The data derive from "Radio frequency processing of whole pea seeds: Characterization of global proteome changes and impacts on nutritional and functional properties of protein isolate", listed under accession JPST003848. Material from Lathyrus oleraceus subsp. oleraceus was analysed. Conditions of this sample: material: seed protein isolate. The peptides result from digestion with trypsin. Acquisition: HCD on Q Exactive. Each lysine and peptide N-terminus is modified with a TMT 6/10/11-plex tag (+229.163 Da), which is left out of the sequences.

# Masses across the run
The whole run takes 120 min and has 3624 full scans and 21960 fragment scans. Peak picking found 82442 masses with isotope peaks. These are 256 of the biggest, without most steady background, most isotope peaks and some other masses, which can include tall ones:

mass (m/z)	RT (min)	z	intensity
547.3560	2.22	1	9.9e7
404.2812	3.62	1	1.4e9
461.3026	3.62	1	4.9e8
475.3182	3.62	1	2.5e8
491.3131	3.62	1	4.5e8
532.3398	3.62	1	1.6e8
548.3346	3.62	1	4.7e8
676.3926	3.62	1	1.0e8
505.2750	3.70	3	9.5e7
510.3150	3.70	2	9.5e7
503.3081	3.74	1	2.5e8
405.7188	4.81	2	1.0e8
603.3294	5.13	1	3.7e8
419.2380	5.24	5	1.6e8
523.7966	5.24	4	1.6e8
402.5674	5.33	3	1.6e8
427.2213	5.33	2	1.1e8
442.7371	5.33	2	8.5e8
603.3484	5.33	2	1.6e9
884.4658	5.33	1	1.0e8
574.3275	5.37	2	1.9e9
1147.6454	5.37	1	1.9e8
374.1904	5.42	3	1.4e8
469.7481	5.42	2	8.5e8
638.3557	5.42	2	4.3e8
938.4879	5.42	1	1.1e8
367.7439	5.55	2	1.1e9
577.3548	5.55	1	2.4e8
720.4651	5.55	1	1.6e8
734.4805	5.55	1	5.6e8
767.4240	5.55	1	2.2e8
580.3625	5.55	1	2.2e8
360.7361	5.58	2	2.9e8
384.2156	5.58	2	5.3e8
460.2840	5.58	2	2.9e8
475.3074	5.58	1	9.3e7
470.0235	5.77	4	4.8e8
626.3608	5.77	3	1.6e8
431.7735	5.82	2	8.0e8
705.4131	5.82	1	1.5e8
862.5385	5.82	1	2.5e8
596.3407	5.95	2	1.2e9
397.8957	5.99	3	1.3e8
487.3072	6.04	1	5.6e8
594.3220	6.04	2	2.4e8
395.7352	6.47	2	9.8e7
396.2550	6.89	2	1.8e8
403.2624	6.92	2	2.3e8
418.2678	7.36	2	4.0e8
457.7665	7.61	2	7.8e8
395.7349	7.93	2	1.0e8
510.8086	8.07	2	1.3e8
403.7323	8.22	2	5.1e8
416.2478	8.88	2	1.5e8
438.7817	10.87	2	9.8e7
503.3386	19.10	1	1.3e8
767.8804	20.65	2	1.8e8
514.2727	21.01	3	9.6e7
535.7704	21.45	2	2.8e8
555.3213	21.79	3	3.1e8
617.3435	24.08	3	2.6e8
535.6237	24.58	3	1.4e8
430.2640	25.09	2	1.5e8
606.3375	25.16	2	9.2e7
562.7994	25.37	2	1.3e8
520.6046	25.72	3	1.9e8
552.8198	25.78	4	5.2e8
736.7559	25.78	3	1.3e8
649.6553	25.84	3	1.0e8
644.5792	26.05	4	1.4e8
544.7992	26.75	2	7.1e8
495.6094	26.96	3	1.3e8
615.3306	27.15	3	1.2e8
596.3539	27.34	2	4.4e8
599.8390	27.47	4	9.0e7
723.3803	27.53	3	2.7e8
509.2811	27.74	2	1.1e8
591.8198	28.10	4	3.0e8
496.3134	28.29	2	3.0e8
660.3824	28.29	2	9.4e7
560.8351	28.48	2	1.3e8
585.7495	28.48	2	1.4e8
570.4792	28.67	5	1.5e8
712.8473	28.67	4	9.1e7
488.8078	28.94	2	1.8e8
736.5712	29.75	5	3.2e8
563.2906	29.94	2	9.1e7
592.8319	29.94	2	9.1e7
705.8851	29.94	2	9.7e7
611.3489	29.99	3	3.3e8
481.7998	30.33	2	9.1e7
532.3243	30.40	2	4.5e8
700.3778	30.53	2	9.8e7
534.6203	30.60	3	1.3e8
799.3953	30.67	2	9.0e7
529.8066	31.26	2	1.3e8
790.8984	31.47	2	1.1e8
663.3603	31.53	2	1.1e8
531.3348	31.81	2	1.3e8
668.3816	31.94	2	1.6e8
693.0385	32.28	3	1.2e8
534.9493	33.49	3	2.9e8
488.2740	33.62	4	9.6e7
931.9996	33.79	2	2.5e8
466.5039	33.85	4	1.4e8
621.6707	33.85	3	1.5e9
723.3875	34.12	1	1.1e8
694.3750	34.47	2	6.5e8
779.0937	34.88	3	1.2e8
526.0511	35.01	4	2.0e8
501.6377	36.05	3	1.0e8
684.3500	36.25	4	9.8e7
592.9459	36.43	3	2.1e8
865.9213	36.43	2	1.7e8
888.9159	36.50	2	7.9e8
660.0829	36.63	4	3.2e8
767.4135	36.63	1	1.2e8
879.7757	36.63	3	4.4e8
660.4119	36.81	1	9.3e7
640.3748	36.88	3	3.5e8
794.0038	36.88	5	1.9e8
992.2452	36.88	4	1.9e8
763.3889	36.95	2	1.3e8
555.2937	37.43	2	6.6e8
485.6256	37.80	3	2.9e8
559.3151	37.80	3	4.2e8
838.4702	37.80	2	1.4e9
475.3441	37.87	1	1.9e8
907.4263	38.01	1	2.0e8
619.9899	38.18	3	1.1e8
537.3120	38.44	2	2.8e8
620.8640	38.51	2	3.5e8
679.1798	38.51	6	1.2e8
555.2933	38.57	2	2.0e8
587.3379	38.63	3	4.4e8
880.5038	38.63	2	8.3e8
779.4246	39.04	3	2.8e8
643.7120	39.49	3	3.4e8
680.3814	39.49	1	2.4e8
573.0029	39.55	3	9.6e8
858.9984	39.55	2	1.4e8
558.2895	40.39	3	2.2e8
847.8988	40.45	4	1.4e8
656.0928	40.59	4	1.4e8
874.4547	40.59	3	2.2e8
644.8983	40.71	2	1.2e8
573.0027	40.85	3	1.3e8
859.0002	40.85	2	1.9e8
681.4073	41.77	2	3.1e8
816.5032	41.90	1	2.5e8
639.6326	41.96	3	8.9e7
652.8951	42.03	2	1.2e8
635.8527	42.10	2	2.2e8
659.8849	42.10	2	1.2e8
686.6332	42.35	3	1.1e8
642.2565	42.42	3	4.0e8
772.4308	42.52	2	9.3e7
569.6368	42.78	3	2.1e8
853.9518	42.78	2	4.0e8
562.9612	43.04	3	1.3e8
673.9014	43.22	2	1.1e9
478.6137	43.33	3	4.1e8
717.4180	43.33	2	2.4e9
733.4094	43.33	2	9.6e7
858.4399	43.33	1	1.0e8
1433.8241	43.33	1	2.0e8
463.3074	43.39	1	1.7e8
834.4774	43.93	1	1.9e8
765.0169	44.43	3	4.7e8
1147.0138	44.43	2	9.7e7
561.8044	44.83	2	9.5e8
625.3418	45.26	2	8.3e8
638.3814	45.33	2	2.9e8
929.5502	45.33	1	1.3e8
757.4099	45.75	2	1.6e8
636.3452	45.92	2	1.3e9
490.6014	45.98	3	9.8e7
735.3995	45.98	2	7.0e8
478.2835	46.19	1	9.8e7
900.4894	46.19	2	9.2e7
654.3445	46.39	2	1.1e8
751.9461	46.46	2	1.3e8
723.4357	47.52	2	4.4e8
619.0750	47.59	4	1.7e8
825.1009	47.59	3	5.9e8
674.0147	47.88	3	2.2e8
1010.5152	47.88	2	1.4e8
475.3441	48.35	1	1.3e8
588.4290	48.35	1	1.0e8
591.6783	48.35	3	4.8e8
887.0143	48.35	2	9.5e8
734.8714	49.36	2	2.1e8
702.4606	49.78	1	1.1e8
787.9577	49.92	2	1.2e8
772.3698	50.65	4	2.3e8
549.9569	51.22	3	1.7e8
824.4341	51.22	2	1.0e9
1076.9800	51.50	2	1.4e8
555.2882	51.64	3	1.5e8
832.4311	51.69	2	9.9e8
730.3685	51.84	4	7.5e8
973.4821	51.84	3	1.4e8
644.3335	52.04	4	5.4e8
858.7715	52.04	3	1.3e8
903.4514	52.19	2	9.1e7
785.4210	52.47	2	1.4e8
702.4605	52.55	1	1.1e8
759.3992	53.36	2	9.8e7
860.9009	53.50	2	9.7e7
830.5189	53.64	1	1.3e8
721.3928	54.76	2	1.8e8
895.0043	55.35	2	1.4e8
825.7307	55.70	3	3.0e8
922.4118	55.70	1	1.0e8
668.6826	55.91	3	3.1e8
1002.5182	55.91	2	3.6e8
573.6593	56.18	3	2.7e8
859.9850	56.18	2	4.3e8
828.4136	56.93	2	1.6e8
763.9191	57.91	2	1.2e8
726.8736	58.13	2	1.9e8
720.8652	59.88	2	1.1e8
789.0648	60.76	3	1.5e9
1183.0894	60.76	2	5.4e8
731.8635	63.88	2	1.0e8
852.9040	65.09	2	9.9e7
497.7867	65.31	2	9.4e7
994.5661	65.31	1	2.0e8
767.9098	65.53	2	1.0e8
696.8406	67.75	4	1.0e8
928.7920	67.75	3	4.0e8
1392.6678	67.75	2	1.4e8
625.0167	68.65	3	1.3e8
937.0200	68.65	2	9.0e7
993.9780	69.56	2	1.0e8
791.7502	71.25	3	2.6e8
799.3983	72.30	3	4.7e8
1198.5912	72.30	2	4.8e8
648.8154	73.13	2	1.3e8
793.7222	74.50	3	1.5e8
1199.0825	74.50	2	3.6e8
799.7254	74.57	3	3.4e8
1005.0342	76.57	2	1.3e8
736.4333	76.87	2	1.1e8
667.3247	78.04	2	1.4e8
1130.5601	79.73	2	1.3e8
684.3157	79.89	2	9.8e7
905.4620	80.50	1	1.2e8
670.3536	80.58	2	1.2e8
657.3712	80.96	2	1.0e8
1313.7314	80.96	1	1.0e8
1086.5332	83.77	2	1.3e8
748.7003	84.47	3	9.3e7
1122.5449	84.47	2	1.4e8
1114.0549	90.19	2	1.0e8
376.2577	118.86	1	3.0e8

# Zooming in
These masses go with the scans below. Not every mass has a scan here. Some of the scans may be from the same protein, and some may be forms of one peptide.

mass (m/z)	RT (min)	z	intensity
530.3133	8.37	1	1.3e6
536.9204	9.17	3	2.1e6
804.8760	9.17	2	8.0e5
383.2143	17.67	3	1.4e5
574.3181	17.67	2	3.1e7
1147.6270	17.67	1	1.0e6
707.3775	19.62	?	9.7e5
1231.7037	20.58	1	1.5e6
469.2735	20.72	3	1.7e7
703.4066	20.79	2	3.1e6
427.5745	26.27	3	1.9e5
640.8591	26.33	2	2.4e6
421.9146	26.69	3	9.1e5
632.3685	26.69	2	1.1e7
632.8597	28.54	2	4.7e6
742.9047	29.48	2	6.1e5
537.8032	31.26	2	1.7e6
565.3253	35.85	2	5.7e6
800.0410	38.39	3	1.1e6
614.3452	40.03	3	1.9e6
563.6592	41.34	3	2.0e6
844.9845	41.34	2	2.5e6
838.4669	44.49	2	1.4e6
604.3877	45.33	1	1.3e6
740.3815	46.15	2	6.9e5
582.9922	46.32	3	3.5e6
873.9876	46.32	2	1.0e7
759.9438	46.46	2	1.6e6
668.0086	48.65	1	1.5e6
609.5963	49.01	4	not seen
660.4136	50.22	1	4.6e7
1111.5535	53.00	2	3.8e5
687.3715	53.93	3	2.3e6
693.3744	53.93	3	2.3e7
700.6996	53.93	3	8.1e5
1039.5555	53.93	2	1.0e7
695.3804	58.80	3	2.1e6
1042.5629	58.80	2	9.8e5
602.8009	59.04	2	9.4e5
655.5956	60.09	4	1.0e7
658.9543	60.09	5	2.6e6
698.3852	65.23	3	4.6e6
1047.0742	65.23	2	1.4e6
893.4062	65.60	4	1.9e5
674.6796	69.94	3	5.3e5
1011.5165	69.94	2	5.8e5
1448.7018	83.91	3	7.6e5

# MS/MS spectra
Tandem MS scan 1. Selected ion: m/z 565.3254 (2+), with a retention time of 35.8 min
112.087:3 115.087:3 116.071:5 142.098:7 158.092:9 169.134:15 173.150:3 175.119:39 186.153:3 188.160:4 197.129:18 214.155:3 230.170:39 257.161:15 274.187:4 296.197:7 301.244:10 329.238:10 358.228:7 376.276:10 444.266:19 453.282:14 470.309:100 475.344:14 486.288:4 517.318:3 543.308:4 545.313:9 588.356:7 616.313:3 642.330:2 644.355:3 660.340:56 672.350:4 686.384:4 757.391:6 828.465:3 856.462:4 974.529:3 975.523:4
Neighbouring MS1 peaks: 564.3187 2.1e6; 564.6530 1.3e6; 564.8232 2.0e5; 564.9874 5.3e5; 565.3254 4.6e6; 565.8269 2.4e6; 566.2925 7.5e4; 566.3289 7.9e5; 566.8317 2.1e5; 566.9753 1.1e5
Matches:
* VDTDPVVR (prob. 99%)
Protein: Uncharacterized protein (KIW84_046434, A0A9D5AVJ2)
Marked peaks: 112.09 immonium R-NH3, 158.09 y1-NH3, 169.13 internal PV-CO, 175.12 y1, 197.13 internal PV, 230.17 cleaved tag, 257.16 y2-NH3, 274.19 y2, 296.20 internal PVV, 301.24 a1, 329.24 b1, 444.27 b2, 453.28 y4-NH3, 470.31 y4, 517.32 a3, 545.31 b3, 642.33 b4-H2O, 660.34 b4, 686.38 y6, 757.39 b5, 828.47 a6, 856.46 b6

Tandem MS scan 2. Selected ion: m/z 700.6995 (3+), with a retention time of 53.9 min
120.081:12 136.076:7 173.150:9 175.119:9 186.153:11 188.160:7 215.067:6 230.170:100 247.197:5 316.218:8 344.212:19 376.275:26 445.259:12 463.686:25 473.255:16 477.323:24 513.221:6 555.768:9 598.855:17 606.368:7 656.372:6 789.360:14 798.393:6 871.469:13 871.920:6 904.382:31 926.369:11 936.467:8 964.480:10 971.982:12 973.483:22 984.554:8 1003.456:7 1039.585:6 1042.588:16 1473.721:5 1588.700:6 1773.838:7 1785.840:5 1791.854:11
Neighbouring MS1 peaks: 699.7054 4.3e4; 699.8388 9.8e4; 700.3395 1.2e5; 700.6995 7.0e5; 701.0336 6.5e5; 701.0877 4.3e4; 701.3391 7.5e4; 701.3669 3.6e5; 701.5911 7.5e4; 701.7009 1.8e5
Matches: none found

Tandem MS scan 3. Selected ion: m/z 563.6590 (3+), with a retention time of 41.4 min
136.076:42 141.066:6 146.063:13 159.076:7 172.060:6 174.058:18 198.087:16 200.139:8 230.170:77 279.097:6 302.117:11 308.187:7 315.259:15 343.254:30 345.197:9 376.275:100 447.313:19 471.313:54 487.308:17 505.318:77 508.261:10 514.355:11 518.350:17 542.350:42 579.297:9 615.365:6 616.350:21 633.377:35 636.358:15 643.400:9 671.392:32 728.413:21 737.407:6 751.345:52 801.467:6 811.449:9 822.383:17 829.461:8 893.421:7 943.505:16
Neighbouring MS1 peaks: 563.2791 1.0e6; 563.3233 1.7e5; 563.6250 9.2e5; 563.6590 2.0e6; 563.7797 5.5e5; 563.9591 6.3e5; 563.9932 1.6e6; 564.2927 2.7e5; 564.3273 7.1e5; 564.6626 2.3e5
Matches:
* IQAEGTNLQEK (prob. 99%)
Protein: Seed biotin-containing protein SBP65 (KIW84_057599, A0A9D4X1H4)
Marked peaks: 141.07 internal GT-H2O, 159.08 internal GT, 230.17 cleaved tag, 308.19 y3-H2O(2+), 315.26 a1, 343.25 b1, 376.28 y1, 471.31 b2, 487.31 y2-H2O, 505.32 y2, 514.36 a3, 542.35 b3, 615.37 y3-H2O, 616.35 y3-NH3, 633.38 y3, 643.40 a4, 671.39 b4, 728.41 b5, 801.47 a6, 811.45 b6-H2O, 829.46 b6, 943.51 b7

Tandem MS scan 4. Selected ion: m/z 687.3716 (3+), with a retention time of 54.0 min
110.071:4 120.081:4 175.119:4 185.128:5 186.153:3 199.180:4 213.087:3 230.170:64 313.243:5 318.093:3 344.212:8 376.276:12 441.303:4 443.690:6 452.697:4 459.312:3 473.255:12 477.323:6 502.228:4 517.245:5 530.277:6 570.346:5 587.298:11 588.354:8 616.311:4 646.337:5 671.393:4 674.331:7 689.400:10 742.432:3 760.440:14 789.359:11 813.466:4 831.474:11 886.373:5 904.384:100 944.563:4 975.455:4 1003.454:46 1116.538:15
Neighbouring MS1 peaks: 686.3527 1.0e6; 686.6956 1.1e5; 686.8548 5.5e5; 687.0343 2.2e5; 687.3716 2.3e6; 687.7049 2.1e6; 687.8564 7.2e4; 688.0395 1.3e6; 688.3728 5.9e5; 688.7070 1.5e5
Matches:
* NEGGSDDVIIAATE[-18.0106]TK (prob. 55%)
* NEGGSDDVIIAATET[-18.0106]K (prob. 30%)
The site of the modification is ambiguous.
Protein: Seed biotin-containing protein SBP65 (KIW84_057599, A0A9D4X1H4)
Marked peaks (best match): 185.13 internal IA, 213.09 internal TE[-18.0106], 230.17 cleaved tag, 318.09 internal SDD, 344.21 b1, 376.28 y1, 459.31 y2-H2O, 473.26 b2, 477.32 y2, 530.28 b3, 570.35 y3-H2O, 587.30 b4, 588.35 y3, 646.34 a5, 671.39 y4-H2O, 674.33 b5, 689.40 y4, 742.43 y5-H2O, 760.44 y5, 789.36 b6, 813.47 y6-H2O, 831.47 y6, 886.37 b7-H2O, 904.38 b7, 944.56 y7, 975.46 a8, 1003.45 b8, 1116.54 b9

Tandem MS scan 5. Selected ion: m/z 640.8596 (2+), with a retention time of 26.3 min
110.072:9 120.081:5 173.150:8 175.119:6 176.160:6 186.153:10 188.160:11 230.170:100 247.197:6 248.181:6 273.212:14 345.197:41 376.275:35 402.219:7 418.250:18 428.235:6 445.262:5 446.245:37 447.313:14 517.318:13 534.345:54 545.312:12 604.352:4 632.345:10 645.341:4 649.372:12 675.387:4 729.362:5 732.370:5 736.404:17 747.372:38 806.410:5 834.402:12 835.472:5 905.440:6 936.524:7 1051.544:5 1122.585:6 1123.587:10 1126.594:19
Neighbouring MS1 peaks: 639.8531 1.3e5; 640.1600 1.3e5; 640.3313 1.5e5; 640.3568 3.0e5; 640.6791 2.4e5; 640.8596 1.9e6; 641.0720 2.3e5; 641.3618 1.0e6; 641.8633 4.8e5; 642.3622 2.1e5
Matches:
* DTVSN[+0.9840]SAK (prob. 99%)
Protein: Seed biotin-containing protein SBP65 (KIW84_057599, A0A9D4X1H4)
Marked peaks: 230.17 cleaved tag, 345.20 b1, 376.28 y1, 418.25 a2, 428.24 b2-H2O, 446.25 b2, 447.31 y2, 517.32 a3, 534.35 y3, 545.31 b3, 604.35 a4, 632.35 b4, 649.37 y4, 729.36 b5-H2O, 736.40 y5, 747.37 b5, 806.41 a6, 834.40 b6, 835.47 y6, 905.44 b7, 936.52 y7

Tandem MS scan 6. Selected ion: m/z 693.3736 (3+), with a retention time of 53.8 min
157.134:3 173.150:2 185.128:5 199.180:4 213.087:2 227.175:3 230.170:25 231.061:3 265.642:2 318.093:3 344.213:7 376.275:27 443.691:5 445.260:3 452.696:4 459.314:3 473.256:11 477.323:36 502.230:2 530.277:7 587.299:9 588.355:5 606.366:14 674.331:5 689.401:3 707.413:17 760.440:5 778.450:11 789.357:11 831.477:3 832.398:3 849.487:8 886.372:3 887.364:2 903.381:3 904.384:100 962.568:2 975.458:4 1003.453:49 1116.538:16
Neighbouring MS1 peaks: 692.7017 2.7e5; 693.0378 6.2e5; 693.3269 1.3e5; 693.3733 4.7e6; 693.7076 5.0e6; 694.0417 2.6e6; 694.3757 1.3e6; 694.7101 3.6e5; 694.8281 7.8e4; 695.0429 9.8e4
Matches:
* NEGGSDDVIIAATETK (prob. 99%)
Protein: Seed biotin-containing protein SBP65 (KIW84_057599, A0A9D4X1H4)
Marked peaks: 157.13 internal IA-CO, 185.13 internal IA, 199.18 internal II-CO, 227.18 internal II, 230.17 cleaved tag, 231.06 internal DD, 318.09 internal SDD, 344.21 b1, 376.28 y1, 445.26 a2, 459.31 y2-H2O, 473.26 b2, 477.32 y2, 530.28 b3, 587.30 b4, 588.36 y3-H2O, 606.37 y3, 674.33 b5, 689.40 y4-H2O, 707.41 y4, 760.44 y5-H2O, 778.45 y5, 789.36 b6, 831.48 y6-H2O, 849.49 y6, 886.37 b7-H2O, 887.36 b7-NH3, 904.38 b7, 962.57 y7, 975.46 a8, 1003.45 b8, 1116.54 b9

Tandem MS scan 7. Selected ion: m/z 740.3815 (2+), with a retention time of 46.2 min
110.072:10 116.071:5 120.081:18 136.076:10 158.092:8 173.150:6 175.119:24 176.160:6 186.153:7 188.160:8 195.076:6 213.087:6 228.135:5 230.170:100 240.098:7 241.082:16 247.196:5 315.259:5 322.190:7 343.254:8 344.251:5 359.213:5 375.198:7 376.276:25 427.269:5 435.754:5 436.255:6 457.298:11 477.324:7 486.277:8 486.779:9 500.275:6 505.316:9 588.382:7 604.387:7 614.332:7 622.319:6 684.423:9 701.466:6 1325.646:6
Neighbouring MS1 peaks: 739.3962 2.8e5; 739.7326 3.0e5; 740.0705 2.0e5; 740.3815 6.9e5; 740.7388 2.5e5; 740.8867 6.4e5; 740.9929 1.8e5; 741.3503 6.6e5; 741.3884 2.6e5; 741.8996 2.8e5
Matches:
* LNLNYEEAER (prob. 90%)
Protein: Eukaryotic translation initiation factor 3 subunit E (KIW84_056879, A0A9D4X241)
Marked peaks: 136.08 immonium Y, 158.09 y1-NH3, 175.12 y1, 230.17 cleaved tag, 315.26 a1, 343.25 b1, 375.20 y3, 457.30 b2, 684.42 b4

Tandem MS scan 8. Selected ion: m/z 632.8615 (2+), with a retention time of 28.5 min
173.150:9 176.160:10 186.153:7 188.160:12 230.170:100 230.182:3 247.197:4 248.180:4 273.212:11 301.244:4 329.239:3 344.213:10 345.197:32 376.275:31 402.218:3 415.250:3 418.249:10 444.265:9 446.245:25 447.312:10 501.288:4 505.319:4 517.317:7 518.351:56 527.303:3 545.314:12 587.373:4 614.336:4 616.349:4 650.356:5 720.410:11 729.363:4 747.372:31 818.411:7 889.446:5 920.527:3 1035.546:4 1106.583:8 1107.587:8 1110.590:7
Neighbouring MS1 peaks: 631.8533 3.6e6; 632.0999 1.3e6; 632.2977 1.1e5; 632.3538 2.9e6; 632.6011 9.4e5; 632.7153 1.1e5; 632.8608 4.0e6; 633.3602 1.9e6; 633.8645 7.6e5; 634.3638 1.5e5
Matches:
* DTVSN[+0.9840]AAK (prob. 99%)
Protein: Seed biotin-containing protein SBP65 (KIW84_057599, A0A9D4X1H4)
Marked peaks: 230.17 cleaved tag, 345.20 b1, 376.28 y1, 418.25 a2, 446.25 b2, 447.31 y2, 517.32 a3, 518.35 y3, 527.30 b3-H2O, 545.31 b3, 614.34 b4-H2O, 616.35 y4-NH3, 720.41 y5, 729.36 b5-H2O, 747.37 b5, 818.41 b6, 889.45 b7, 920.53 y7

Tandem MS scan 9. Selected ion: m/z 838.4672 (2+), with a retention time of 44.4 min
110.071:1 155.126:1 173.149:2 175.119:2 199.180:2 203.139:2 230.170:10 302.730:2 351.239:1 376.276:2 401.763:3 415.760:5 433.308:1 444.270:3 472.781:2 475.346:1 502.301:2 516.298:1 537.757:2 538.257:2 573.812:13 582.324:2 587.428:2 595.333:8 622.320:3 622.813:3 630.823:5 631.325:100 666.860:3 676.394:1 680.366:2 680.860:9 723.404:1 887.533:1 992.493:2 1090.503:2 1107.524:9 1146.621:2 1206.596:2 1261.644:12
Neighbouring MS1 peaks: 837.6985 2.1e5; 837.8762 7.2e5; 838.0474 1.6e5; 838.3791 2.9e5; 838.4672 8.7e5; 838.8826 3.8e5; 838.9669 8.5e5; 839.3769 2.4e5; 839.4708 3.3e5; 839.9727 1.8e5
Matches:
* KNEGGSDDVIIA (prob. 99%)
Protein: Seed biotin-containing protein SBP65 (KIW84_057599, A0A9D4X1H4)
Marked peaks: 203.14 y2, 230.17 cleaved tag, 516.30 b6(2+), 573.81 b7(2+), 587.43 b1, 622.32 b8-H2O(2+), 622.81 b8-NH3(2+), 631.33 b8(2+), 680.86 b9(2+), 887.53 b4, 1146.62 b7, 1261.64 b8

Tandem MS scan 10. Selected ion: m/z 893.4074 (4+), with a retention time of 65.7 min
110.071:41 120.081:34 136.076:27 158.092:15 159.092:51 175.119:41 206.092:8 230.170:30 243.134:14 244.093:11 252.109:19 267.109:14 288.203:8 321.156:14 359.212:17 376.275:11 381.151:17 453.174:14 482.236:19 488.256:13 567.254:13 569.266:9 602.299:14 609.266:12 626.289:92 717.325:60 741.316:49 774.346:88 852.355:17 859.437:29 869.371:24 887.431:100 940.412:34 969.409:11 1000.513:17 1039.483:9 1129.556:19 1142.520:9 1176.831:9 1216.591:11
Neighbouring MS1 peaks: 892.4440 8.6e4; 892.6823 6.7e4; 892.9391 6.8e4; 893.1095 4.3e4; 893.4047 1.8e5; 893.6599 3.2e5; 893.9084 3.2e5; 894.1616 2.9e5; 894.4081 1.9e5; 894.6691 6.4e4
Matches:
* EENDGLLESWSVENHEADFTVAQDGSGSYR (prob. 99%)
Protein: Pectinesterase (KIW84_076417, A0A9D4VWF3)
Marked peaks: 110.07 immonium H, 120.08 immonium F, 136.08 immonium Y, 158.09 y1-NH3, 159.09 immonium W, 175.12 y1, 230.17 cleaved tag, 243.13 internal LE, 244.09 internal EN, 252.11 internal NH, 267.11 internal HE, 321.16 y2-NH3, 359.21 b1, 381.15 internal ENH, 453.17 internal HEAD, 482.24 y4, 488.26 b2, 569.27 y5, 602.30 b3, 609.27 y6-NH3, 626.29 y6, 717.33 b4, 741.32 y7, 774.35 b5, 852.36 y8-NH3, 859.44 a6, 869.37 y8, 887.43 b6, 940.41 y9, 1000.51 b7, 1039.48 y10, 1129.56 b8, 1142.52 b18(2+), 1216.59 b9

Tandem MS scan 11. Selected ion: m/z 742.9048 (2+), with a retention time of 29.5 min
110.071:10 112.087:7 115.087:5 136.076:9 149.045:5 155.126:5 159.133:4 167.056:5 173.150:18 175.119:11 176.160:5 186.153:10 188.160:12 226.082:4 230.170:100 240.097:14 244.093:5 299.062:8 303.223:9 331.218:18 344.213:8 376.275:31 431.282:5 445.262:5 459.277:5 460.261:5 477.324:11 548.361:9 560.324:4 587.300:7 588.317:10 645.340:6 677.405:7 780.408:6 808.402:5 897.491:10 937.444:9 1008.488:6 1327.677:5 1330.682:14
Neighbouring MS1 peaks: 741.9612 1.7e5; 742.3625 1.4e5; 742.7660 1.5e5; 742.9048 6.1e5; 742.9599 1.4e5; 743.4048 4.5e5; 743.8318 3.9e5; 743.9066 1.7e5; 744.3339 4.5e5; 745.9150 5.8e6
Matches:
* TQ[+0.9840]QGYEATK (prob. 50%)
* TQQ[+0.9840]GYEATK (prob. 45%)
The site of the modification is ambiguous.
Protein: Seed biotin-containing protein SBP65 (KIW84_057599, A0A9D4X1H4)
Marked peaks (best match): 136.08 immonium Y, 230.17 cleaved tag, 303.22 a1, 331.22 b1, 376.28 y1, 460.26 b2, 477.32 y2, 548.36 y3, 560.32 a3, 588.32 b3, 645.34 b4, 677.41 y4, 780.41 a5, 808.40 b5, 897.49 y6, 937.44 b6, 1008.49 b7

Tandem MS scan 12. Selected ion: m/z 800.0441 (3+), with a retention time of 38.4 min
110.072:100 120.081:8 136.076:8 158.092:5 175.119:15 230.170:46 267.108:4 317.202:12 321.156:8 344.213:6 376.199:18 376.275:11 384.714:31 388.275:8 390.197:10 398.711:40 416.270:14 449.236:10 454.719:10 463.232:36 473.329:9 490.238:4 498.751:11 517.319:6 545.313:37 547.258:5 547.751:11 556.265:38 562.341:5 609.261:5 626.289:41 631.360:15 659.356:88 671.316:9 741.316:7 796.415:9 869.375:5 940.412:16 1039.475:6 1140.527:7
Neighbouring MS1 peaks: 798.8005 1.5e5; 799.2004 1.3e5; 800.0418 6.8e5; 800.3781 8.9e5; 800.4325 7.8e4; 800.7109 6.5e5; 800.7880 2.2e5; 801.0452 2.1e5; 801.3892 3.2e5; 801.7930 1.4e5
Relative to scan 10, the neutral mass is about 1172.49 Da lighter. Shared peaks include that scan's y1, y6, y7, y8, y9 and y10. Shifted by that mass, divided by the ion's charge: that scan's b18(2+) to 556.27 (b8(2+) here).
Matches:
* SVENHEADFTVAQDGSGSYR (prob. 99%)
Protein: Pectinesterase (KIW84_076417, A0A9D4VWF3)
Marked peaks: 110.07 immonium H, 120.08 immonium F, 136.08 immonium Y, 158.09 y1-NH3, 175.12 y1, 230.17 cleaved tag, 267.11 internal HE, 317.20 b1, 321.16 y2-NH3, 388.28 a2, 390.20 b5-NH3(2+), 398.71 b5(2+), 416.27 b2, 454.72 b6-NH3(2+), 463.23 b6(2+), 490.24 b7-NH3(2+), 498.75 b7(2+), 517.32 a3, 545.31 b3, 547.26 b8-H2O(2+), 547.75 b8-NH3(2+), 556.27 b8(2+), 609.26 y6-NH3, 626.29 y6, 631.36 a4, 659.36 b4, 671.32 b10-H2O(2+), 741.32 y7, 796.42 b5, 869.38 y8, 940.41 y9, 1039.48 y10, 1140.53 y11

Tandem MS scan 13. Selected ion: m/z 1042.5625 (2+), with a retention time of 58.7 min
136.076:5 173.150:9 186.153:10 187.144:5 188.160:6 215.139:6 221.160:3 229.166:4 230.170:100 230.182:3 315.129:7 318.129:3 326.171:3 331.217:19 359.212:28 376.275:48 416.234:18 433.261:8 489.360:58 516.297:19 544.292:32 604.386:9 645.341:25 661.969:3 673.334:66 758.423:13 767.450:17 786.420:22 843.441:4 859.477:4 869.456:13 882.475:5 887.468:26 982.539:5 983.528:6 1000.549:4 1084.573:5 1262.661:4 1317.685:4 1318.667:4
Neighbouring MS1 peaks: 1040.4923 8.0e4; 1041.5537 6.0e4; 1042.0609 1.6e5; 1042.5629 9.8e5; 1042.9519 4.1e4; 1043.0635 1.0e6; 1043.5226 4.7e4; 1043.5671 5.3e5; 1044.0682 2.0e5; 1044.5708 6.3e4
Matches:
* EGQEITITTDYDIK (prob. 99%)
Protein: Pyruvate kinase (KIW84_011328, A0A9D4YNY4)
Marked peaks: 136.08 immonium Y, 187.14 internal IT-CO, 215.14 internal IT, 230.17 cleaved tag, 315.13 internal GQE, 318.13 internal TTD, 331.22 a1, 359.21 b1, 376.28 y1, 416.23 b2, 489.36 y2, 516.30 a3, 544.29 b3, 604.39 y3, 645.34 a4, 673.33 b4, 758.42 a5, 767.45 y4, 786.42 b5, 859.48 a6, 869.46 b6-H2O, 882.48 y5, 887.47 b6, 982.54 b7-H2O, 983.53 y6, 1000.55 b7, 1084.57 y7

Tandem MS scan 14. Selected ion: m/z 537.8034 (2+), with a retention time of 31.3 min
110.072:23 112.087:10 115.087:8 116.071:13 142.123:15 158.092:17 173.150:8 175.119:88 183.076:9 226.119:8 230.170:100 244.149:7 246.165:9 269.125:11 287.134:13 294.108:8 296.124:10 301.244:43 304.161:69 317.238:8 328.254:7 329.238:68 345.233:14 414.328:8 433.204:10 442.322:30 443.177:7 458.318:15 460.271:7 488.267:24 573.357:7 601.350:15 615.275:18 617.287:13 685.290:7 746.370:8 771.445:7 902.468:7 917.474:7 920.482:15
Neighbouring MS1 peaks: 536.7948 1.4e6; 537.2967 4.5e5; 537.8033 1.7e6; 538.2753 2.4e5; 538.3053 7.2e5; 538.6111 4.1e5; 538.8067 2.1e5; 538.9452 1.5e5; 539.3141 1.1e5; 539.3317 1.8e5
Matches:
* VIP[+15.9949]SEER (prob. 55%)
Protein: Seed biotin-containing protein SBP65 (KIW84_057599, A0A9D4X1H4), if the peptide is right
Marked peaks: 112.09 immonium R-NH3, 158.09 y1-NH3, 175.12 y1, 230.17 cleaved tag, 287.13 y2-NH3, 301.24 a1, 304.16 y2, 329.24 b1, 414.33 a2, 433.20 y3, 442.32 b2, 615.28 y5-H2O, 746.37 y6, 771.45 b5

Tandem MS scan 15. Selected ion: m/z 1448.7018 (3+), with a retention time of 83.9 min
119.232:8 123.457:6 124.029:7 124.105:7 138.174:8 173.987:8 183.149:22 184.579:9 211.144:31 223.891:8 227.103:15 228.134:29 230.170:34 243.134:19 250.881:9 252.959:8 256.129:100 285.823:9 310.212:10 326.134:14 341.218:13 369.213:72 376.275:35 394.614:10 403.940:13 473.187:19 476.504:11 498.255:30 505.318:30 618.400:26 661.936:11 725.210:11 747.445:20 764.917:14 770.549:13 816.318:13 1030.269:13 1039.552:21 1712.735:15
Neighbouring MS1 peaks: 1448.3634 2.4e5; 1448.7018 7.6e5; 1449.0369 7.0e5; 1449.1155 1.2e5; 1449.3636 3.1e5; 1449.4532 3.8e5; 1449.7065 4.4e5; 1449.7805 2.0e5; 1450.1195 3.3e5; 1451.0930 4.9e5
Matches: no reliable match

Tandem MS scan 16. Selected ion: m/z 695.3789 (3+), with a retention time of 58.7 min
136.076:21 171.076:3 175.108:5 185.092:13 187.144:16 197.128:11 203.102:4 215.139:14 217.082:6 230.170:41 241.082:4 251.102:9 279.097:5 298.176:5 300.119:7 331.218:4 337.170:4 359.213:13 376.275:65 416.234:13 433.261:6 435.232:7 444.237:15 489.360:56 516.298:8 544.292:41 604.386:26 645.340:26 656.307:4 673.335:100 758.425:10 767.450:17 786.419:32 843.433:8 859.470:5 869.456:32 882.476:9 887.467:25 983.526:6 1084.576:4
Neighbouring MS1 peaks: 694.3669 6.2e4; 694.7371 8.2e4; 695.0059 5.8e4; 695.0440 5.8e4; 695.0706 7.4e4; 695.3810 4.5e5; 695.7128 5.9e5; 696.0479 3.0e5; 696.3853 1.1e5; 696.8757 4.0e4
Same neutral mass as scan 13, in a different charge state and at about the same time. Shared peaks include that scan's b6, y1, y2, y3, y4, y5, y6 and y7.
Matches:
* EGQEITITTDYDIK (prob. 99%)
Protein: Pyruvate kinase (KIW84_011328, A0A9D4YNY4)
Marked peaks: 136.08 immonium Y, 175.11 internal TT-CO, 185.09 internal TT-H2O, 187.14 internal IT-CO, 197.13 internal IT-H2O, 203.10 internal TT, 215.14 internal IT, 217.08 internal TD, 230.17 cleaved tag, 251.10 internal DY-CO, 279.10 internal DY, 331.22 a1, 359.21 b1, 376.28 y1, 416.23 b2, 489.36 y2, 516.30 a3, 544.29 b3, 604.39 y3, 645.34 a4, 656.31 b4-NH3, 673.34 b4, 758.43 a5, 767.45 y4, 786.42 b5, 859.47 a6, 869.46 b6-H2O, 882.48 y5, 887.47 b6, 983.53 y6, 1084.58 y7

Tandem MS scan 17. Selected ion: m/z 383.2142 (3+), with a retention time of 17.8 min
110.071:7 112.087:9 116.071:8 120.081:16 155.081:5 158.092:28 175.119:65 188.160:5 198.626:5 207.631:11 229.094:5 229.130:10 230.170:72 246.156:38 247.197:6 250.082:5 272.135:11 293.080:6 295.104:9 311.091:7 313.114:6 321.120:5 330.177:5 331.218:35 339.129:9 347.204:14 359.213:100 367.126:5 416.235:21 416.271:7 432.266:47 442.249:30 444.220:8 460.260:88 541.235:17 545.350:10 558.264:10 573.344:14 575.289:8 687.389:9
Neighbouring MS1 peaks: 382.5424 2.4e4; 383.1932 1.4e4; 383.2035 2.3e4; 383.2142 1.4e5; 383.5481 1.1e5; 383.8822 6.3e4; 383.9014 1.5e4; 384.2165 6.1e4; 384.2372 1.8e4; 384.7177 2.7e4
Matches:
* ETLNNTAR (prob. 99%)
Protein: Seed biotin-containing protein SBP65 (KIW84_057599, A0A9D4X1H4)
Marked peaks: 112.09 immonium R-NH3, 158.09 y1-NH3, 175.12 y1, 229.09 internal NN, 229.13 y2-NH3, 230.17 cleaved tag, 246.16 y2, 330.18 y3-NH3, 331.22 a1, 347.20 y3, 359.21 b1, 432.27 a2, 442.25 b2-H2O, 444.22 y4-NH3, 460.26 b2, 545.35 a3, 558.26 y5-NH3, 573.34 b3, 575.29 y5, 687.39 b4

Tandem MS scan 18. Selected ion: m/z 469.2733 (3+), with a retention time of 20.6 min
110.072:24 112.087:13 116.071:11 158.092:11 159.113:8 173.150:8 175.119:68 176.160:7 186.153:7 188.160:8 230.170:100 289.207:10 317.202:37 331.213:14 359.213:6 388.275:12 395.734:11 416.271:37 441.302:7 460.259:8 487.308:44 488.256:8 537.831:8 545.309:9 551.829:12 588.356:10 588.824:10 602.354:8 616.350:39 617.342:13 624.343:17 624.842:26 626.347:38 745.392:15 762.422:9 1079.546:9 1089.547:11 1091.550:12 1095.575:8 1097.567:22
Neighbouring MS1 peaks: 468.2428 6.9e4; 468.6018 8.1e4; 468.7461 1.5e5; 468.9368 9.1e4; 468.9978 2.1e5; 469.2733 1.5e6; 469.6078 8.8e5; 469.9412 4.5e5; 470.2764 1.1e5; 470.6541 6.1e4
Matches:
* SVAEEKER (prob. 99%)
Protein: Seed biotin-containing protein SBP65 (KIW84_057599, A0A9D4X1H4)
Marked peaks: 112.09 immonium R-NH3, 158.09 y1-NH3, 175.12 y1, 230.17 cleaved tag, 289.21 a1, 317.20 b1, 331.21 y3(2+), 388.28 a2, 395.73 y4(2+), 416.27 b2, 460.26 y5(2+), 487.31 b3, 545.31 y7(2+), 551.83 b6(2+), 588.36 a4, 616.35 b4, 745.39 b5

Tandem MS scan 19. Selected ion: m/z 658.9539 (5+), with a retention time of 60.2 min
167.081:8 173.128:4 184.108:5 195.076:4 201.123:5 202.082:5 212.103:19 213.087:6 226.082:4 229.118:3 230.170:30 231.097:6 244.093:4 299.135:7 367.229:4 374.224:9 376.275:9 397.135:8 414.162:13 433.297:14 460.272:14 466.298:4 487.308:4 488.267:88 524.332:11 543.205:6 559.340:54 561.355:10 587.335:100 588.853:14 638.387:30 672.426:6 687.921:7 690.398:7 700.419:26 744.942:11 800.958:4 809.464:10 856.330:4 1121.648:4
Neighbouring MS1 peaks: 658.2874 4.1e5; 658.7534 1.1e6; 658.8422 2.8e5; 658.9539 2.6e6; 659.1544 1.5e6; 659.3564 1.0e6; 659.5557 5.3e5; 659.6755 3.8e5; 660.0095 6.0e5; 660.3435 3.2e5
Matches:
* GSNVIPNSDETETVENVVEKEQGK at M+1 (prob. 95%)
Protein: Seed biotin-containing protein SBP65 (KIW84_057599, A0A9D4X1H4)
Marked peaks: 173.13 internal TV-CO, 184.11 internal PN-CO, 201.12 internal TV, 202.08 internal SN, 212.10 internal PN, 213.09 internal ET-H2O, 226.08 internal EN-H2O, 229.12 internal VE, 230.17 cleaved tag, 231.10 internal ET, 244.09 internal EN, 299.14 internal PNS, 374.22 b2, 376.28 y1, 414.16 internal PNSD, 433.30 y2, 460.27 a3, 487.31 internal EK, 488.27 b3, 524.33 y5(2+), 543.21 internal PNSDE, 559.34 a4, 561.36 y3, 587.34 b4, 588.85 y6(2+), 638.39 y7(2+), 672.43 a5, 687.92 y8(2+), 690.40 y4, 700.42 b5, 744.94 y9(2+), 800.96 y10-NH3(2+), 809.46 y10(2+)

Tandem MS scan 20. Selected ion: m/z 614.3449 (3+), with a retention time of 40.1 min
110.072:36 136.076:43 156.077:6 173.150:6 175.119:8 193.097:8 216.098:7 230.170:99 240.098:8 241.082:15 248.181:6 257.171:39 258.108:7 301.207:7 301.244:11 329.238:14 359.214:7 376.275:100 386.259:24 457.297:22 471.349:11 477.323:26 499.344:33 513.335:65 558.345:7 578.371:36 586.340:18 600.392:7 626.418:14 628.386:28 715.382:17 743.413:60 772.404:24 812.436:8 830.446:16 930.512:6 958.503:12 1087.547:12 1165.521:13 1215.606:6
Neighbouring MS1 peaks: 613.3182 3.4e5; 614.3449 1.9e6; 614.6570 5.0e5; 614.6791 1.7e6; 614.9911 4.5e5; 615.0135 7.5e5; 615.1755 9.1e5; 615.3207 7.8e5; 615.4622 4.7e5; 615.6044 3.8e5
Matches:
* VGLEDSQEQIHK (prob. 99%)
Protein: 40S ribosomal protein S20-2 (KIW84_056810, A0A9D4WZC0)
Marked peaks: 110.07 immonium H, 216.10 internal SQ, 230.17 cleaved tag, 240.10 internal QE-H2O, 257.17 y2(2+), 258.11 internal QE, 301.24 a1, 329.24 b1, 376.28 y1, 386.26 b2, 471.35 a3, 499.34 b3, 513.34 y2, 600.39 a4, 626.42 y3, 628.39 b4, 743.41 b5, 812.44 b6-H2O, 830.45 b6, 930.51 a7, 958.50 b7, 1087.55 b8, 1215.61 b9

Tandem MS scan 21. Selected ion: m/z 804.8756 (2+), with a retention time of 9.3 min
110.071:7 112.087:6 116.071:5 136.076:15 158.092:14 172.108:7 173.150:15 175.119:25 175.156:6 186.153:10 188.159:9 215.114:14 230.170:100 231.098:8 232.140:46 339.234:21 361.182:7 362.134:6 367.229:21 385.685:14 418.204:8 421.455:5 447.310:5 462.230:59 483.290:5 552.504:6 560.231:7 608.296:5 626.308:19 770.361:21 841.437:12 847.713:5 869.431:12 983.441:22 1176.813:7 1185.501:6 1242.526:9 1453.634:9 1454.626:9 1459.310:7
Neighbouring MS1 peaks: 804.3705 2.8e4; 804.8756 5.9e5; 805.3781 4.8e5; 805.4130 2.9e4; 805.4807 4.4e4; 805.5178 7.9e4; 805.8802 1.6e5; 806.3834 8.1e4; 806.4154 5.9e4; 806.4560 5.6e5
Matches:
* HGSDSGVYDTEGR (prob. 99%)
Protein: Peroxygenase (KIW84_063752, A0A9D4W9R0)
Marked peaks: 110.07 immonium H, 112.09 immonium R-NH3, 136.08 immonium Y, 158.09 y1-NH3, 175.12 y1, 215.11 y2-NH3, 230.17 cleaved tag, 231.10 internal TE, 232.14 y2, 339.23 a1, 361.18 y3, 367.23 b1, 385.69 b6(2+), 462.23 y4, 483.29 a3, 560.23 y5-NH3, 608.30 b4-H2O, 626.31 b4, 770.36 b6, 841.44 a7, 869.43 b7, 983.44 y9, 1185.50 y11, 1242.53 y12

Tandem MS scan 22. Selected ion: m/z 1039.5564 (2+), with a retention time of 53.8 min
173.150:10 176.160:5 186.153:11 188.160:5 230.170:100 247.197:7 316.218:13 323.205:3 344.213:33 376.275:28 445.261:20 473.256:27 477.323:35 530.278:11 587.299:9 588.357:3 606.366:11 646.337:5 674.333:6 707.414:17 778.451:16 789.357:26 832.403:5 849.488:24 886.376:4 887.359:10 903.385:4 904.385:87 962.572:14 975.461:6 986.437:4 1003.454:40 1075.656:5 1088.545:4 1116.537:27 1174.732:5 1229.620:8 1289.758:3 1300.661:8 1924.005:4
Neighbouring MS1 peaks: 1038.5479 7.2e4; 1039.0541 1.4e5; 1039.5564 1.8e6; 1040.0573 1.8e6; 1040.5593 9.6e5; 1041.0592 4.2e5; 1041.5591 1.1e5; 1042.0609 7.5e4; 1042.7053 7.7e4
Same neutral mass as scan 6, at another charge and at about the same time. Recurring here: scan 6's b9, y1, y2, y3, y4, y5, y6 and y7.
Matches:
* NEGGSDDVIIAATETK (prob. 99%)
Protein: Seed biotin-containing protein SBP65 (KIW84_057599, A0A9D4X1H4)
Marked peaks: 230.17 cleaved tag, 316.22 a1, 344.21 b1, 376.28 y1, 445.26 a2, 473.26 b2, 477.32 y2, 530.28 b3, 587.30 b4, 588.36 y3-H2O, 606.37 y3, 646.34 a5, 674.33 b5, 707.41 y4, 778.45 y5, 789.36 b6, 849.49 y6, 886.38 b7-H2O, 887.36 b7-NH3, 904.39 b7, 962.57 y7, 975.46 a8, 1003.45 b8, 1075.66 y8, 1088.55 a9, 1116.54 b9, 1174.73 y9, 1229.62 b10, 1289.76 y10, 1300.66 b11

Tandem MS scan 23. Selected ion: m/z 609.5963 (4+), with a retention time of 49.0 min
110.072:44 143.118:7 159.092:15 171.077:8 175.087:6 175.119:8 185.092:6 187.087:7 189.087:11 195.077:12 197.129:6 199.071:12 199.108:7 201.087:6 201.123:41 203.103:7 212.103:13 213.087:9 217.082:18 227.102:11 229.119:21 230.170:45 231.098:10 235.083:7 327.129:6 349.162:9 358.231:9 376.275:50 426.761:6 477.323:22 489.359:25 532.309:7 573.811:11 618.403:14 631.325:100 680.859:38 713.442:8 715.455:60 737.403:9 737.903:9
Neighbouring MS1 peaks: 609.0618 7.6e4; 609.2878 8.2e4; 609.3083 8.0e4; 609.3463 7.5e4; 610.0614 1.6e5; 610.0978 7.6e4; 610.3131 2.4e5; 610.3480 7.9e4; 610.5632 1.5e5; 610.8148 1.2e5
Relative to scan 9, this peptide measures about 759.44 Da heavier. The peaks in common include scan 9's b7(2+), b8(2+) and b9(2+).
Matches:
* KNEGGSDDVIIAATETK (prob. 90%)
Protein: Seed biotin-containing protein SBP65 (KIW84_057599, A0A9D4X1H4)
Marked peaks: 230.17 cleaved tag, 376.28 y1, 477.32 y2, 573.81 b7(2+), 631.33 b8(2+), 680.86 b9(2+), 737.40 b10(2+), 737.90 b10(2+) isotope

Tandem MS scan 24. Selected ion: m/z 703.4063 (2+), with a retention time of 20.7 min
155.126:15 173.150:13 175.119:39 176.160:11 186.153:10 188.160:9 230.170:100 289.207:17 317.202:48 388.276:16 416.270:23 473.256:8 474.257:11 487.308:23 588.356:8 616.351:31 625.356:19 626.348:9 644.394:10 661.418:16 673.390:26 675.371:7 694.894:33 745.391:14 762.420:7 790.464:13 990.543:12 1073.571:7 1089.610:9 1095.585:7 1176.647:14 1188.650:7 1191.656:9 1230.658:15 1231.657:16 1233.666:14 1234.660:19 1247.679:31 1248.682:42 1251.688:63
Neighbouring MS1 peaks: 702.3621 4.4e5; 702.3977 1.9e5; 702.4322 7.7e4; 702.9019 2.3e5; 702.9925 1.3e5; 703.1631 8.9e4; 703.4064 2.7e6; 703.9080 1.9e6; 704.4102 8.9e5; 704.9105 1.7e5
Same neutral mass as scan 18, in a different charge state and at about the same time. Recurring here: scan 18's b1, b2, b3, b4, b5 and y1.
Matches:
* SVAEEKER (prob. 99%)
Protein: Seed biotin-containing protein SBP65 (KIW84_057599, A0A9D4X1H4)
Marked peaks: 175.12 y1, 230.17 cleaved tag, 289.21 a1, 317.20 b1, 388.28 a2, 416.27 b2, 487.31 b3, 588.36 a4, 616.35 b4, 644.39 y3-NH3, 661.42 y3, 694.89 precursor-NH3(2+), 745.39 b5, 790.46 y4, 990.54 y6, 1089.61 y7

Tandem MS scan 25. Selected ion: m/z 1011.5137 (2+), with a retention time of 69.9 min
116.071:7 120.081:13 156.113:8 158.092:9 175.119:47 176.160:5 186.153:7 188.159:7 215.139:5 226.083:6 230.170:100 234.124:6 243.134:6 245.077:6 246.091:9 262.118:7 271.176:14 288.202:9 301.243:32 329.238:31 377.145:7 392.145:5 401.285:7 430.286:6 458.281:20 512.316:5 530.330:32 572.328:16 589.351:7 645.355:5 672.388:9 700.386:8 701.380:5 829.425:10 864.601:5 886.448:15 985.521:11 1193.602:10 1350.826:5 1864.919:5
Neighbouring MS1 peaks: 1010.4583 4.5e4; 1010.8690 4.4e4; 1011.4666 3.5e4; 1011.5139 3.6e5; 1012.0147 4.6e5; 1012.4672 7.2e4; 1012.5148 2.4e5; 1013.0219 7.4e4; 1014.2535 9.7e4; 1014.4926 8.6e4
Matches:
* VENQEGVMNFDEILR (prob. 99%)
Protein: Pyruvate kinase (KIW84_011328, A0A9D4YNY4)
Marked peaks: 120.08 immonium F, 158.09 y1-NH3, 175.12 y1, 215.14 internal EI-CO, 230.17 cleaved tag, 234.12 internal NF-CO, 243.13 internal EI, 245.08 internal DE, 246.09 internal MN, 262.12 internal NF, 271.18 y2-NH3, 288.20 y2, 301.24 a1, 329.24 b1, 377.15 internal NFD, 392.15 internal FDE, 401.29 y3, 430.29 a2, 458.28 b2, 512.32 y4-H2O, 530.33 y4, 572.33 b3, 645.36 y5, 672.39 a4, 700.39 b4, 829.43 b5, 886.45 b6, 985.52 b7, 1193.60 y10

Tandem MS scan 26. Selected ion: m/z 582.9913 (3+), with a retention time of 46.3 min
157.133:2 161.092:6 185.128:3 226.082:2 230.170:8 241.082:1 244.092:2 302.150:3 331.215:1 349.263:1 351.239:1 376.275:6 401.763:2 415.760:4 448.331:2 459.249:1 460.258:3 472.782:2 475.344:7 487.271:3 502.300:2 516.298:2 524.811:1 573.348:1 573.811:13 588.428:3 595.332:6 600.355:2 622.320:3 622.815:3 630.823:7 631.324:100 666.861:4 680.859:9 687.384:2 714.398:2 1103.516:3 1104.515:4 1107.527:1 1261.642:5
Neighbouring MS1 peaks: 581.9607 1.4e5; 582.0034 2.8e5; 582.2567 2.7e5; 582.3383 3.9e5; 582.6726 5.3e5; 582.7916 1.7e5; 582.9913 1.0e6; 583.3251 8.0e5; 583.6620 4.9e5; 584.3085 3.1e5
Relative to scan 9, this peptide measures about 71.03 Da heavier. Recurring here: scan 9's b6(2+), b7(2+), b8, b8(2+) and b9(2+).
Matches:
* KNEGGSDDVIIAA (prob. 99%)
Protein: Seed biotin-containing protein SBP65 (KIW84_057599, A0A9D4X1H4)
Marked peaks: 157.13 internal IA-CO, 161.09 y2, 185.13 internal IA, 226.08 internal NE-H2O, 230.17 cleaved tag, 244.09 internal NE, 351.24 b2(2+), 415.76 b3(2+), 472.78 b5(2+), 516.30 b6(2+), 573.81 b7(2+), 622.32 b8-H2O(2+), 622.82 b8-NH3(2+), 631.32 b8(2+), 680.86 b9(2+), 1261.64 b8

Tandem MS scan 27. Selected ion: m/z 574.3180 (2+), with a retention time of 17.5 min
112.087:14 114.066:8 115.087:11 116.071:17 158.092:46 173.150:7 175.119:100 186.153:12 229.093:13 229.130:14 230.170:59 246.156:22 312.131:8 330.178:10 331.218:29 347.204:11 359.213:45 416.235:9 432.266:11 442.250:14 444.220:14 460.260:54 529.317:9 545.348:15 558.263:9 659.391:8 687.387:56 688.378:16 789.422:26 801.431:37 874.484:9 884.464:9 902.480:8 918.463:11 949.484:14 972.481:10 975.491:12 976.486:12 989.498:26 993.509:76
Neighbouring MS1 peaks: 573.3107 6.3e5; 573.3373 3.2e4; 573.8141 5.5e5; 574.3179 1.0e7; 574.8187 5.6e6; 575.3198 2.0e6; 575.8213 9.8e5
The same neutral mass as scan 17, at another charge and at about the same time. Recurring here: scan 17's b1, b2, b4, y1, y2 and y3.
Matches:
* ETLNNTAR (prob. 99%)
Protein: Seed biotin-containing protein SBP65 (KIW84_057599, A0A9D4X1H4)
Marked peaks: 112.09 immonium R-NH3, 158.09 y1-NH3, 175.12 y1, 229.09 internal NN, 229.13 y2-NH3, 230.17 cleaved tag, 246.16 y2, 330.18 y3-NH3, 331.22 a1, 347.20 y3, 359.21 b1, 432.27 a2, 442.25 b2-H2O, 444.22 y4-NH3, 460.26 b2, 545.35 a3, 558.26 y5-NH3, 659.39 a4, 687.39 b4, 688.38 y6, 789.42 y7, 801.43 b5, 874.48 a6, 884.46 b6-H2O, 902.48 b6

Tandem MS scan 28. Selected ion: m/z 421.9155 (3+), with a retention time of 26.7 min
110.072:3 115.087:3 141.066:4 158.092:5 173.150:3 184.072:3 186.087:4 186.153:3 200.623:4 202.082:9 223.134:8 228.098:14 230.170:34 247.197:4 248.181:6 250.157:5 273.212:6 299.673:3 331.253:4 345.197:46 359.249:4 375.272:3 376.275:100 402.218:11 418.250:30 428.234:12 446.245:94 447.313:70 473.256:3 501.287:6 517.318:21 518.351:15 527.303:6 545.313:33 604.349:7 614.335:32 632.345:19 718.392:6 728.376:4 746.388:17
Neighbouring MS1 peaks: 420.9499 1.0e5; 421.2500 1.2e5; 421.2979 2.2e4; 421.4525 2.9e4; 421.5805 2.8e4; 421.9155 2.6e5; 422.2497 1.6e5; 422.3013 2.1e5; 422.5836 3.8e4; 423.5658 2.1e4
Relative to scan 8, this peptide measures about 0.98 Da lighter. Shared peaks include that scan's b1, b2, b3, y1, y2 and y3. Moved by the same mass: that scan's b5 to 746.39.
Matches:
* DTVSNAAK (prob. 99%)
Protein: Seed biotin-containing protein SBP65 (KIW84_057599, A0A9D4X1H4)
Marked peaks: 158.09 internal NA-CO, 184.07 internal SN-H2O, 186.09 internal NA, 202.08 internal SN, 230.17 cleaved tag, 345.20 b1, 359.25 y1-NH3, 376.28 y1, 418.25 a2, 428.23 b2-H2O, 446.25 b2, 447.31 y2, 517.32 a3, 518.35 y3, 527.30 b3-H2O, 545.31 b3, 604.35 a4, 614.34 b4-H2O, 632.35 b4, 718.39 a5, 728.38 b5-H2O, 746.39 b5

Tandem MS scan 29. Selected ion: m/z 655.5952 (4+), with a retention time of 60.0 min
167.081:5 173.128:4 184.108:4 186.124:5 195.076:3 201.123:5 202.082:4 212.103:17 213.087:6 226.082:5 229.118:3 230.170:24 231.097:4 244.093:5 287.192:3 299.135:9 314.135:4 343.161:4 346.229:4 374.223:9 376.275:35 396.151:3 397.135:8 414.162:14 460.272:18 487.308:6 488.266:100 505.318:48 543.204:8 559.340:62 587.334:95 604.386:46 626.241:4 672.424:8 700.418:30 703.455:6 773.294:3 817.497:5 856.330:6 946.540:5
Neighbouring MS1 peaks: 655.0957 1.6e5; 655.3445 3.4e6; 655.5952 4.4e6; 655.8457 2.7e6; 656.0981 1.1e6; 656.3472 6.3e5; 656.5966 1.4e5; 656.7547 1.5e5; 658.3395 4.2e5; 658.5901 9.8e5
Matches:
* GSNVIPNSDETETVENVVEK at M+1 (prob. 98%)
Protein: Seed biotin-containing protein SBP65 (KIW84_057599, A0A9D4X1H4)
Marked peaks: 173.13 internal TV-CO, 184.11 internal PN-CO, 201.12 internal TV, 202.08 internal SN, 212.10 internal PN, 213.09 internal ET-H2O, 226.08 internal EN-H2O, 229.12 internal VE, 230.17 cleaved tag, 231.10 internal ET, 244.09 internal EN, 287.19 b1, 299.14 internal PNS, 343.16 internal VEN, 346.23 a2, 374.22 b2, 376.28 y1, 414.16 internal PNSD, 460.27 a3, 487.31 y2-H2O, 488.27 b3, 505.32 y2, 543.20 internal PNSDE, 559.34 a4, 587.33 b4, 604.39 y3, 672.42 a5, 700.42 b5, 703.46 y4, 817.50 y5, 946.54 y6

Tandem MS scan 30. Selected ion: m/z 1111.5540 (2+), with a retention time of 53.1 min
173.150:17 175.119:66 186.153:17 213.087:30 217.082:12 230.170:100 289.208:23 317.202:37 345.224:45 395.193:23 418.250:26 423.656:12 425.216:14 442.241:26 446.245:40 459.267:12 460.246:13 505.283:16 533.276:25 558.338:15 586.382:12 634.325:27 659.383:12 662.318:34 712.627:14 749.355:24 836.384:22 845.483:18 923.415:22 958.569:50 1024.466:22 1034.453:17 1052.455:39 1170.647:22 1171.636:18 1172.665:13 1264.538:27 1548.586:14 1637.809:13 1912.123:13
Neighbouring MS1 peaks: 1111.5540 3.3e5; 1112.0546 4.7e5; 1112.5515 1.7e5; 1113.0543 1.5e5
Matches:
* SESESSSEPDLSVTVNGLR (prob. 99%)
Protein: dihydropyrimidine dehydrogenase (NADP(+)) (KIW84_010769, A0A9D4YPW3)
Marked peaks: 175.12 y1, 213.09 internal PD, 217.08 internal ES, 230.17 cleaved tag, 289.21 a1, 317.20 b1, 345.22 y3, 418.25 a2, 442.24 y4-NH3, 446.25 b2, 459.27 y4, 505.28 a3, 533.28 b3, 558.34 y5, 634.33 a4, 659.38 y6, 662.32 b4, 749.36 b5, 836.38 b6, 845.48 y8, 923.42 b7, 958.57 y9, 1024.47 a8, 1034.45 b8-H2O, 1052.46 b8, 1170.65 y11, 1264.54 b10

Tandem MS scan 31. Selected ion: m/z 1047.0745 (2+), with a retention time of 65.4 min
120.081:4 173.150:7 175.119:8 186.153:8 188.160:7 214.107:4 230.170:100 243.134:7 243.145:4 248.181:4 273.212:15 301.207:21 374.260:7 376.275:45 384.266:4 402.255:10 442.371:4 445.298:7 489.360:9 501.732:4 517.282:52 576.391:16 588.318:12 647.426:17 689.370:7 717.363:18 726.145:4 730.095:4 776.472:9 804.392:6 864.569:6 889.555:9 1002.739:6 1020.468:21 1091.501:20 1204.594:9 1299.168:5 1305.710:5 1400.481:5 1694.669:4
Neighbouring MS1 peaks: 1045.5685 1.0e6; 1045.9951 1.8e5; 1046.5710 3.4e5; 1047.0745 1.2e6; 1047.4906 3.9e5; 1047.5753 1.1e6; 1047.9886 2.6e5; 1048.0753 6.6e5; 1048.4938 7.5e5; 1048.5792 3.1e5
Matches:
* ATDAESTDAILEASLK (prob. 99%)
Protein: Pyruvate kinase (KIW84_011328, A0A9D4YNY4)
Marked peaks: 230.17 cleaved tag, 243.13 internal LE, 273.21 a1, 301.21 b1, 374.26 a2, 376.28 y1, 402.26 b2, 489.36 y2, 517.28 b3, 576.39 y3, 588.32 b4, 647.43 y4, 689.37 a5, 717.36 b5, 776.47 y5, 804.39 b6, 889.56 y6, 1020.47 b8, 1091.50 b9, 1204.59 b10

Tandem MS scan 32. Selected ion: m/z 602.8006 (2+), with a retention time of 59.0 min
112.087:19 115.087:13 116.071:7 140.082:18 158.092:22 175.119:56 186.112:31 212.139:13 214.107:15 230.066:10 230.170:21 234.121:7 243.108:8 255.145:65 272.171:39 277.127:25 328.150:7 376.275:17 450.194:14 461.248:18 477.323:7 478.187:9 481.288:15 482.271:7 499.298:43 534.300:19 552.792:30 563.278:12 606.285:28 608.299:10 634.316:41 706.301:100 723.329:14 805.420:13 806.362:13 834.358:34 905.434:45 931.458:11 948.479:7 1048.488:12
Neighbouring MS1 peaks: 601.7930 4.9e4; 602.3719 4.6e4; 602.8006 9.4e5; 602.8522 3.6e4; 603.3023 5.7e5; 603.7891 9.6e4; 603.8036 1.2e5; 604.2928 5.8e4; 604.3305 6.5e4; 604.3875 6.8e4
Matches: no confident match

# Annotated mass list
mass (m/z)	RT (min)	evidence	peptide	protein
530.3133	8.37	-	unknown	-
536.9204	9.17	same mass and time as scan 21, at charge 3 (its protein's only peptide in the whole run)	HGSDSGVYDTEGR	Peroxygenase (A0A9D4W9R0) (rests on one peptide)
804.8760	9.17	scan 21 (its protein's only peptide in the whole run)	HGSDSGVYDTEGR	Peroxygenase (A0A9D4W9R0) (rests on one peptide)
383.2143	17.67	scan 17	ETLNNTAR	Seed biotin-containing protein SBP65 (A0A9D4X1H4)
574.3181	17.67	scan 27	ETLNNTAR	Seed biotin-containing protein SBP65 (A0A9D4X1H4)
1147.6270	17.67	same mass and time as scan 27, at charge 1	ETLNNTAR	Seed biotin-containing protein SBP65 (A0A9D4X1H4)
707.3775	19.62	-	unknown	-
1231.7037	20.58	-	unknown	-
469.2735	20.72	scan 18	SVAEEKER	Seed biotin-containing protein SBP65 (A0A9D4X1H4)
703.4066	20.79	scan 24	SVAEEKER	Seed biotin-containing protein SBP65 (A0A9D4X1H4)
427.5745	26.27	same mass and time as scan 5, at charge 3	DTVSN[+0.9840]SAK	Seed biotin-containing protein SBP65 (A0A9D4X1H4)
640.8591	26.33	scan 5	DTVSN[+0.9840]SAK	Seed biotin-containing protein SBP65 (A0A9D4X1H4)
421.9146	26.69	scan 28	DTVSNAAK	Seed biotin-containing protein SBP65 (A0A9D4X1H4)
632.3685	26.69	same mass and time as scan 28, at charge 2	DTVSNAAK	Seed biotin-containing protein SBP65 (A0A9D4X1H4)
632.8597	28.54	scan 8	DTVSN[+0.9840]AAK	Seed biotin-containing protein SBP65 (A0A9D4X1H4)
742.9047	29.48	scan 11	TQ[+0.9840]QGYEATK (site uncertain)	Seed biotin-containing protein SBP65 (A0A9D4X1H4)
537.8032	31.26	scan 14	VIP[+15.9949]SEER (uncertain)	Seed biotin-containing protein SBP65 (A0A9D4X1H4), if the peptide is right
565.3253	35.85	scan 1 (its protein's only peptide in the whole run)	VDTDPVVR	Uncharacterized protein (A0A9D5AVJ2) (rests on one peptide)
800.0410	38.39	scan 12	SVENHEADFTVAQDGSGSYR	Pectinesterase (A0A9D4VWF3)
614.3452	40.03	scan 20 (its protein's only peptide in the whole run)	VGLEDSQEQIHK	40S ribosomal protein S20-2 (A0A9D4WZC0) (rests on one peptide)
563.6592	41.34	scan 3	IQAEGTNLQEK	Seed biotin-containing protein SBP65 (A0A9D4X1H4)
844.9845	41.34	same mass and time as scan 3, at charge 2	IQAEGTNLQEK	Seed biotin-containing protein SBP65 (A0A9D4X1H4)
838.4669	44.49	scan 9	KNEGGSDDVIIA	Seed biotin-containing protein SBP65 (A0A9D4X1H4)
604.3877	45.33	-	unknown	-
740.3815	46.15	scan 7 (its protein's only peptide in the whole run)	LNLNYEEAER	Eukaryotic translation initiation factor 3 subunit E (A0A9D4X241) (rests on one peptide)
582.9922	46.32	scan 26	KNEGGSDDVIIAA	Seed biotin-containing protein SBP65 (A0A9D4X1H4)
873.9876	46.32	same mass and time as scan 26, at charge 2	KNEGGSDDVIIAA	Seed biotin-containing protein SBP65 (A0A9D4X1H4)
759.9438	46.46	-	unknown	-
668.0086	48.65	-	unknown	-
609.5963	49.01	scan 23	KNEGGSDDVIIAATETK	Seed biotin-containing protein SBP65 (A0A9D4X1H4)
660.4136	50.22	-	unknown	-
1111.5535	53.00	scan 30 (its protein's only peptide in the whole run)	SESESSSEPDLSVTVNGLR	dihydropyrimidine dehydrogenase (NADP(+)) (A0A9D4YPW3) (rests on one peptide)
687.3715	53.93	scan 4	NEGGSDDVIIAATE[-18.0106]TK (site uncertain)	Seed biotin-containing protein SBP65 (A0A9D4X1H4)
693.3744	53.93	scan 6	NEGGSDDVIIAATETK	Seed biotin-containing protein SBP65 (A0A9D4X1H4)
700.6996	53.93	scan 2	unknown	-
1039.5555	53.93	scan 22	NEGGSDDVIIAATETK	Seed biotin-containing protein SBP65 (A0A9D4X1H4)
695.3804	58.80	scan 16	EGQEITITTDYDIK	Pyruvate kinase (A0A9D4YNY4)
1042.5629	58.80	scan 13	EGQEITITTDYDIK	Pyruvate kinase (A0A9D4YNY4)
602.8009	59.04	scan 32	unknown	-
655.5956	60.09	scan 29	GSNVIPNSDETETVENVVEK at M+1	Seed biotin-containing protein SBP65 (A0A9D4X1H4)
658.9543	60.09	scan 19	GSNVIPNSDETETVENVVEKEQGK at M+1	Seed biotin-containing protein SBP65 (A0A9D4X1H4)
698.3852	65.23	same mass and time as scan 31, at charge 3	ATDAESTDAILEASLK	Pyruvate kinase (A0A9D4YNY4)
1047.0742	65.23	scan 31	ATDAESTDAILEASLK	Pyruvate kinase (A0A9D4YNY4)
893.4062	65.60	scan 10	EENDGLLESWSVENHEADFTVAQDGSGSYR	Pectinesterase (A0A9D4VWF3)
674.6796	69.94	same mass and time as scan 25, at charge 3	VENQEGVMNFDEILR	Pyruvate kinase (A0A9D4YNY4)
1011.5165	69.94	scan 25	VENQEGVMNFDEILR	Pyruvate kinase (A0A9D4YNY4)
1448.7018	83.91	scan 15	unknown	-

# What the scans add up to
- Scans 3, 4, 5, 6, 8, 9, 11, 17, 18, 19, 22, 23, 24, 26, 27, 28 and 29: 12 peptides of Seed biotin-containing protein SBP65 (KIW84_057599, A0A9D4X1H4). These scans cover residues 180-187, 198-205, 227-234, 271-278, 328-336, 517-527, 530-553 and 568-584 of its 584 residues. Scan 14 may belong here too.
- Scans 10 and 12: 2 peptides of Pectinesterase (KIW84_076417, A0A9D4VWF3). These scans cover residues 159-188 of its 490 residues.
- Scans 13, 16, 25 and 31: 3 peptides of Pyruvate kinase (KIW84_011328, A0A9D4YNY4). These scans cover residues 105-118, 241-255 and 463-478 of its 510 residues.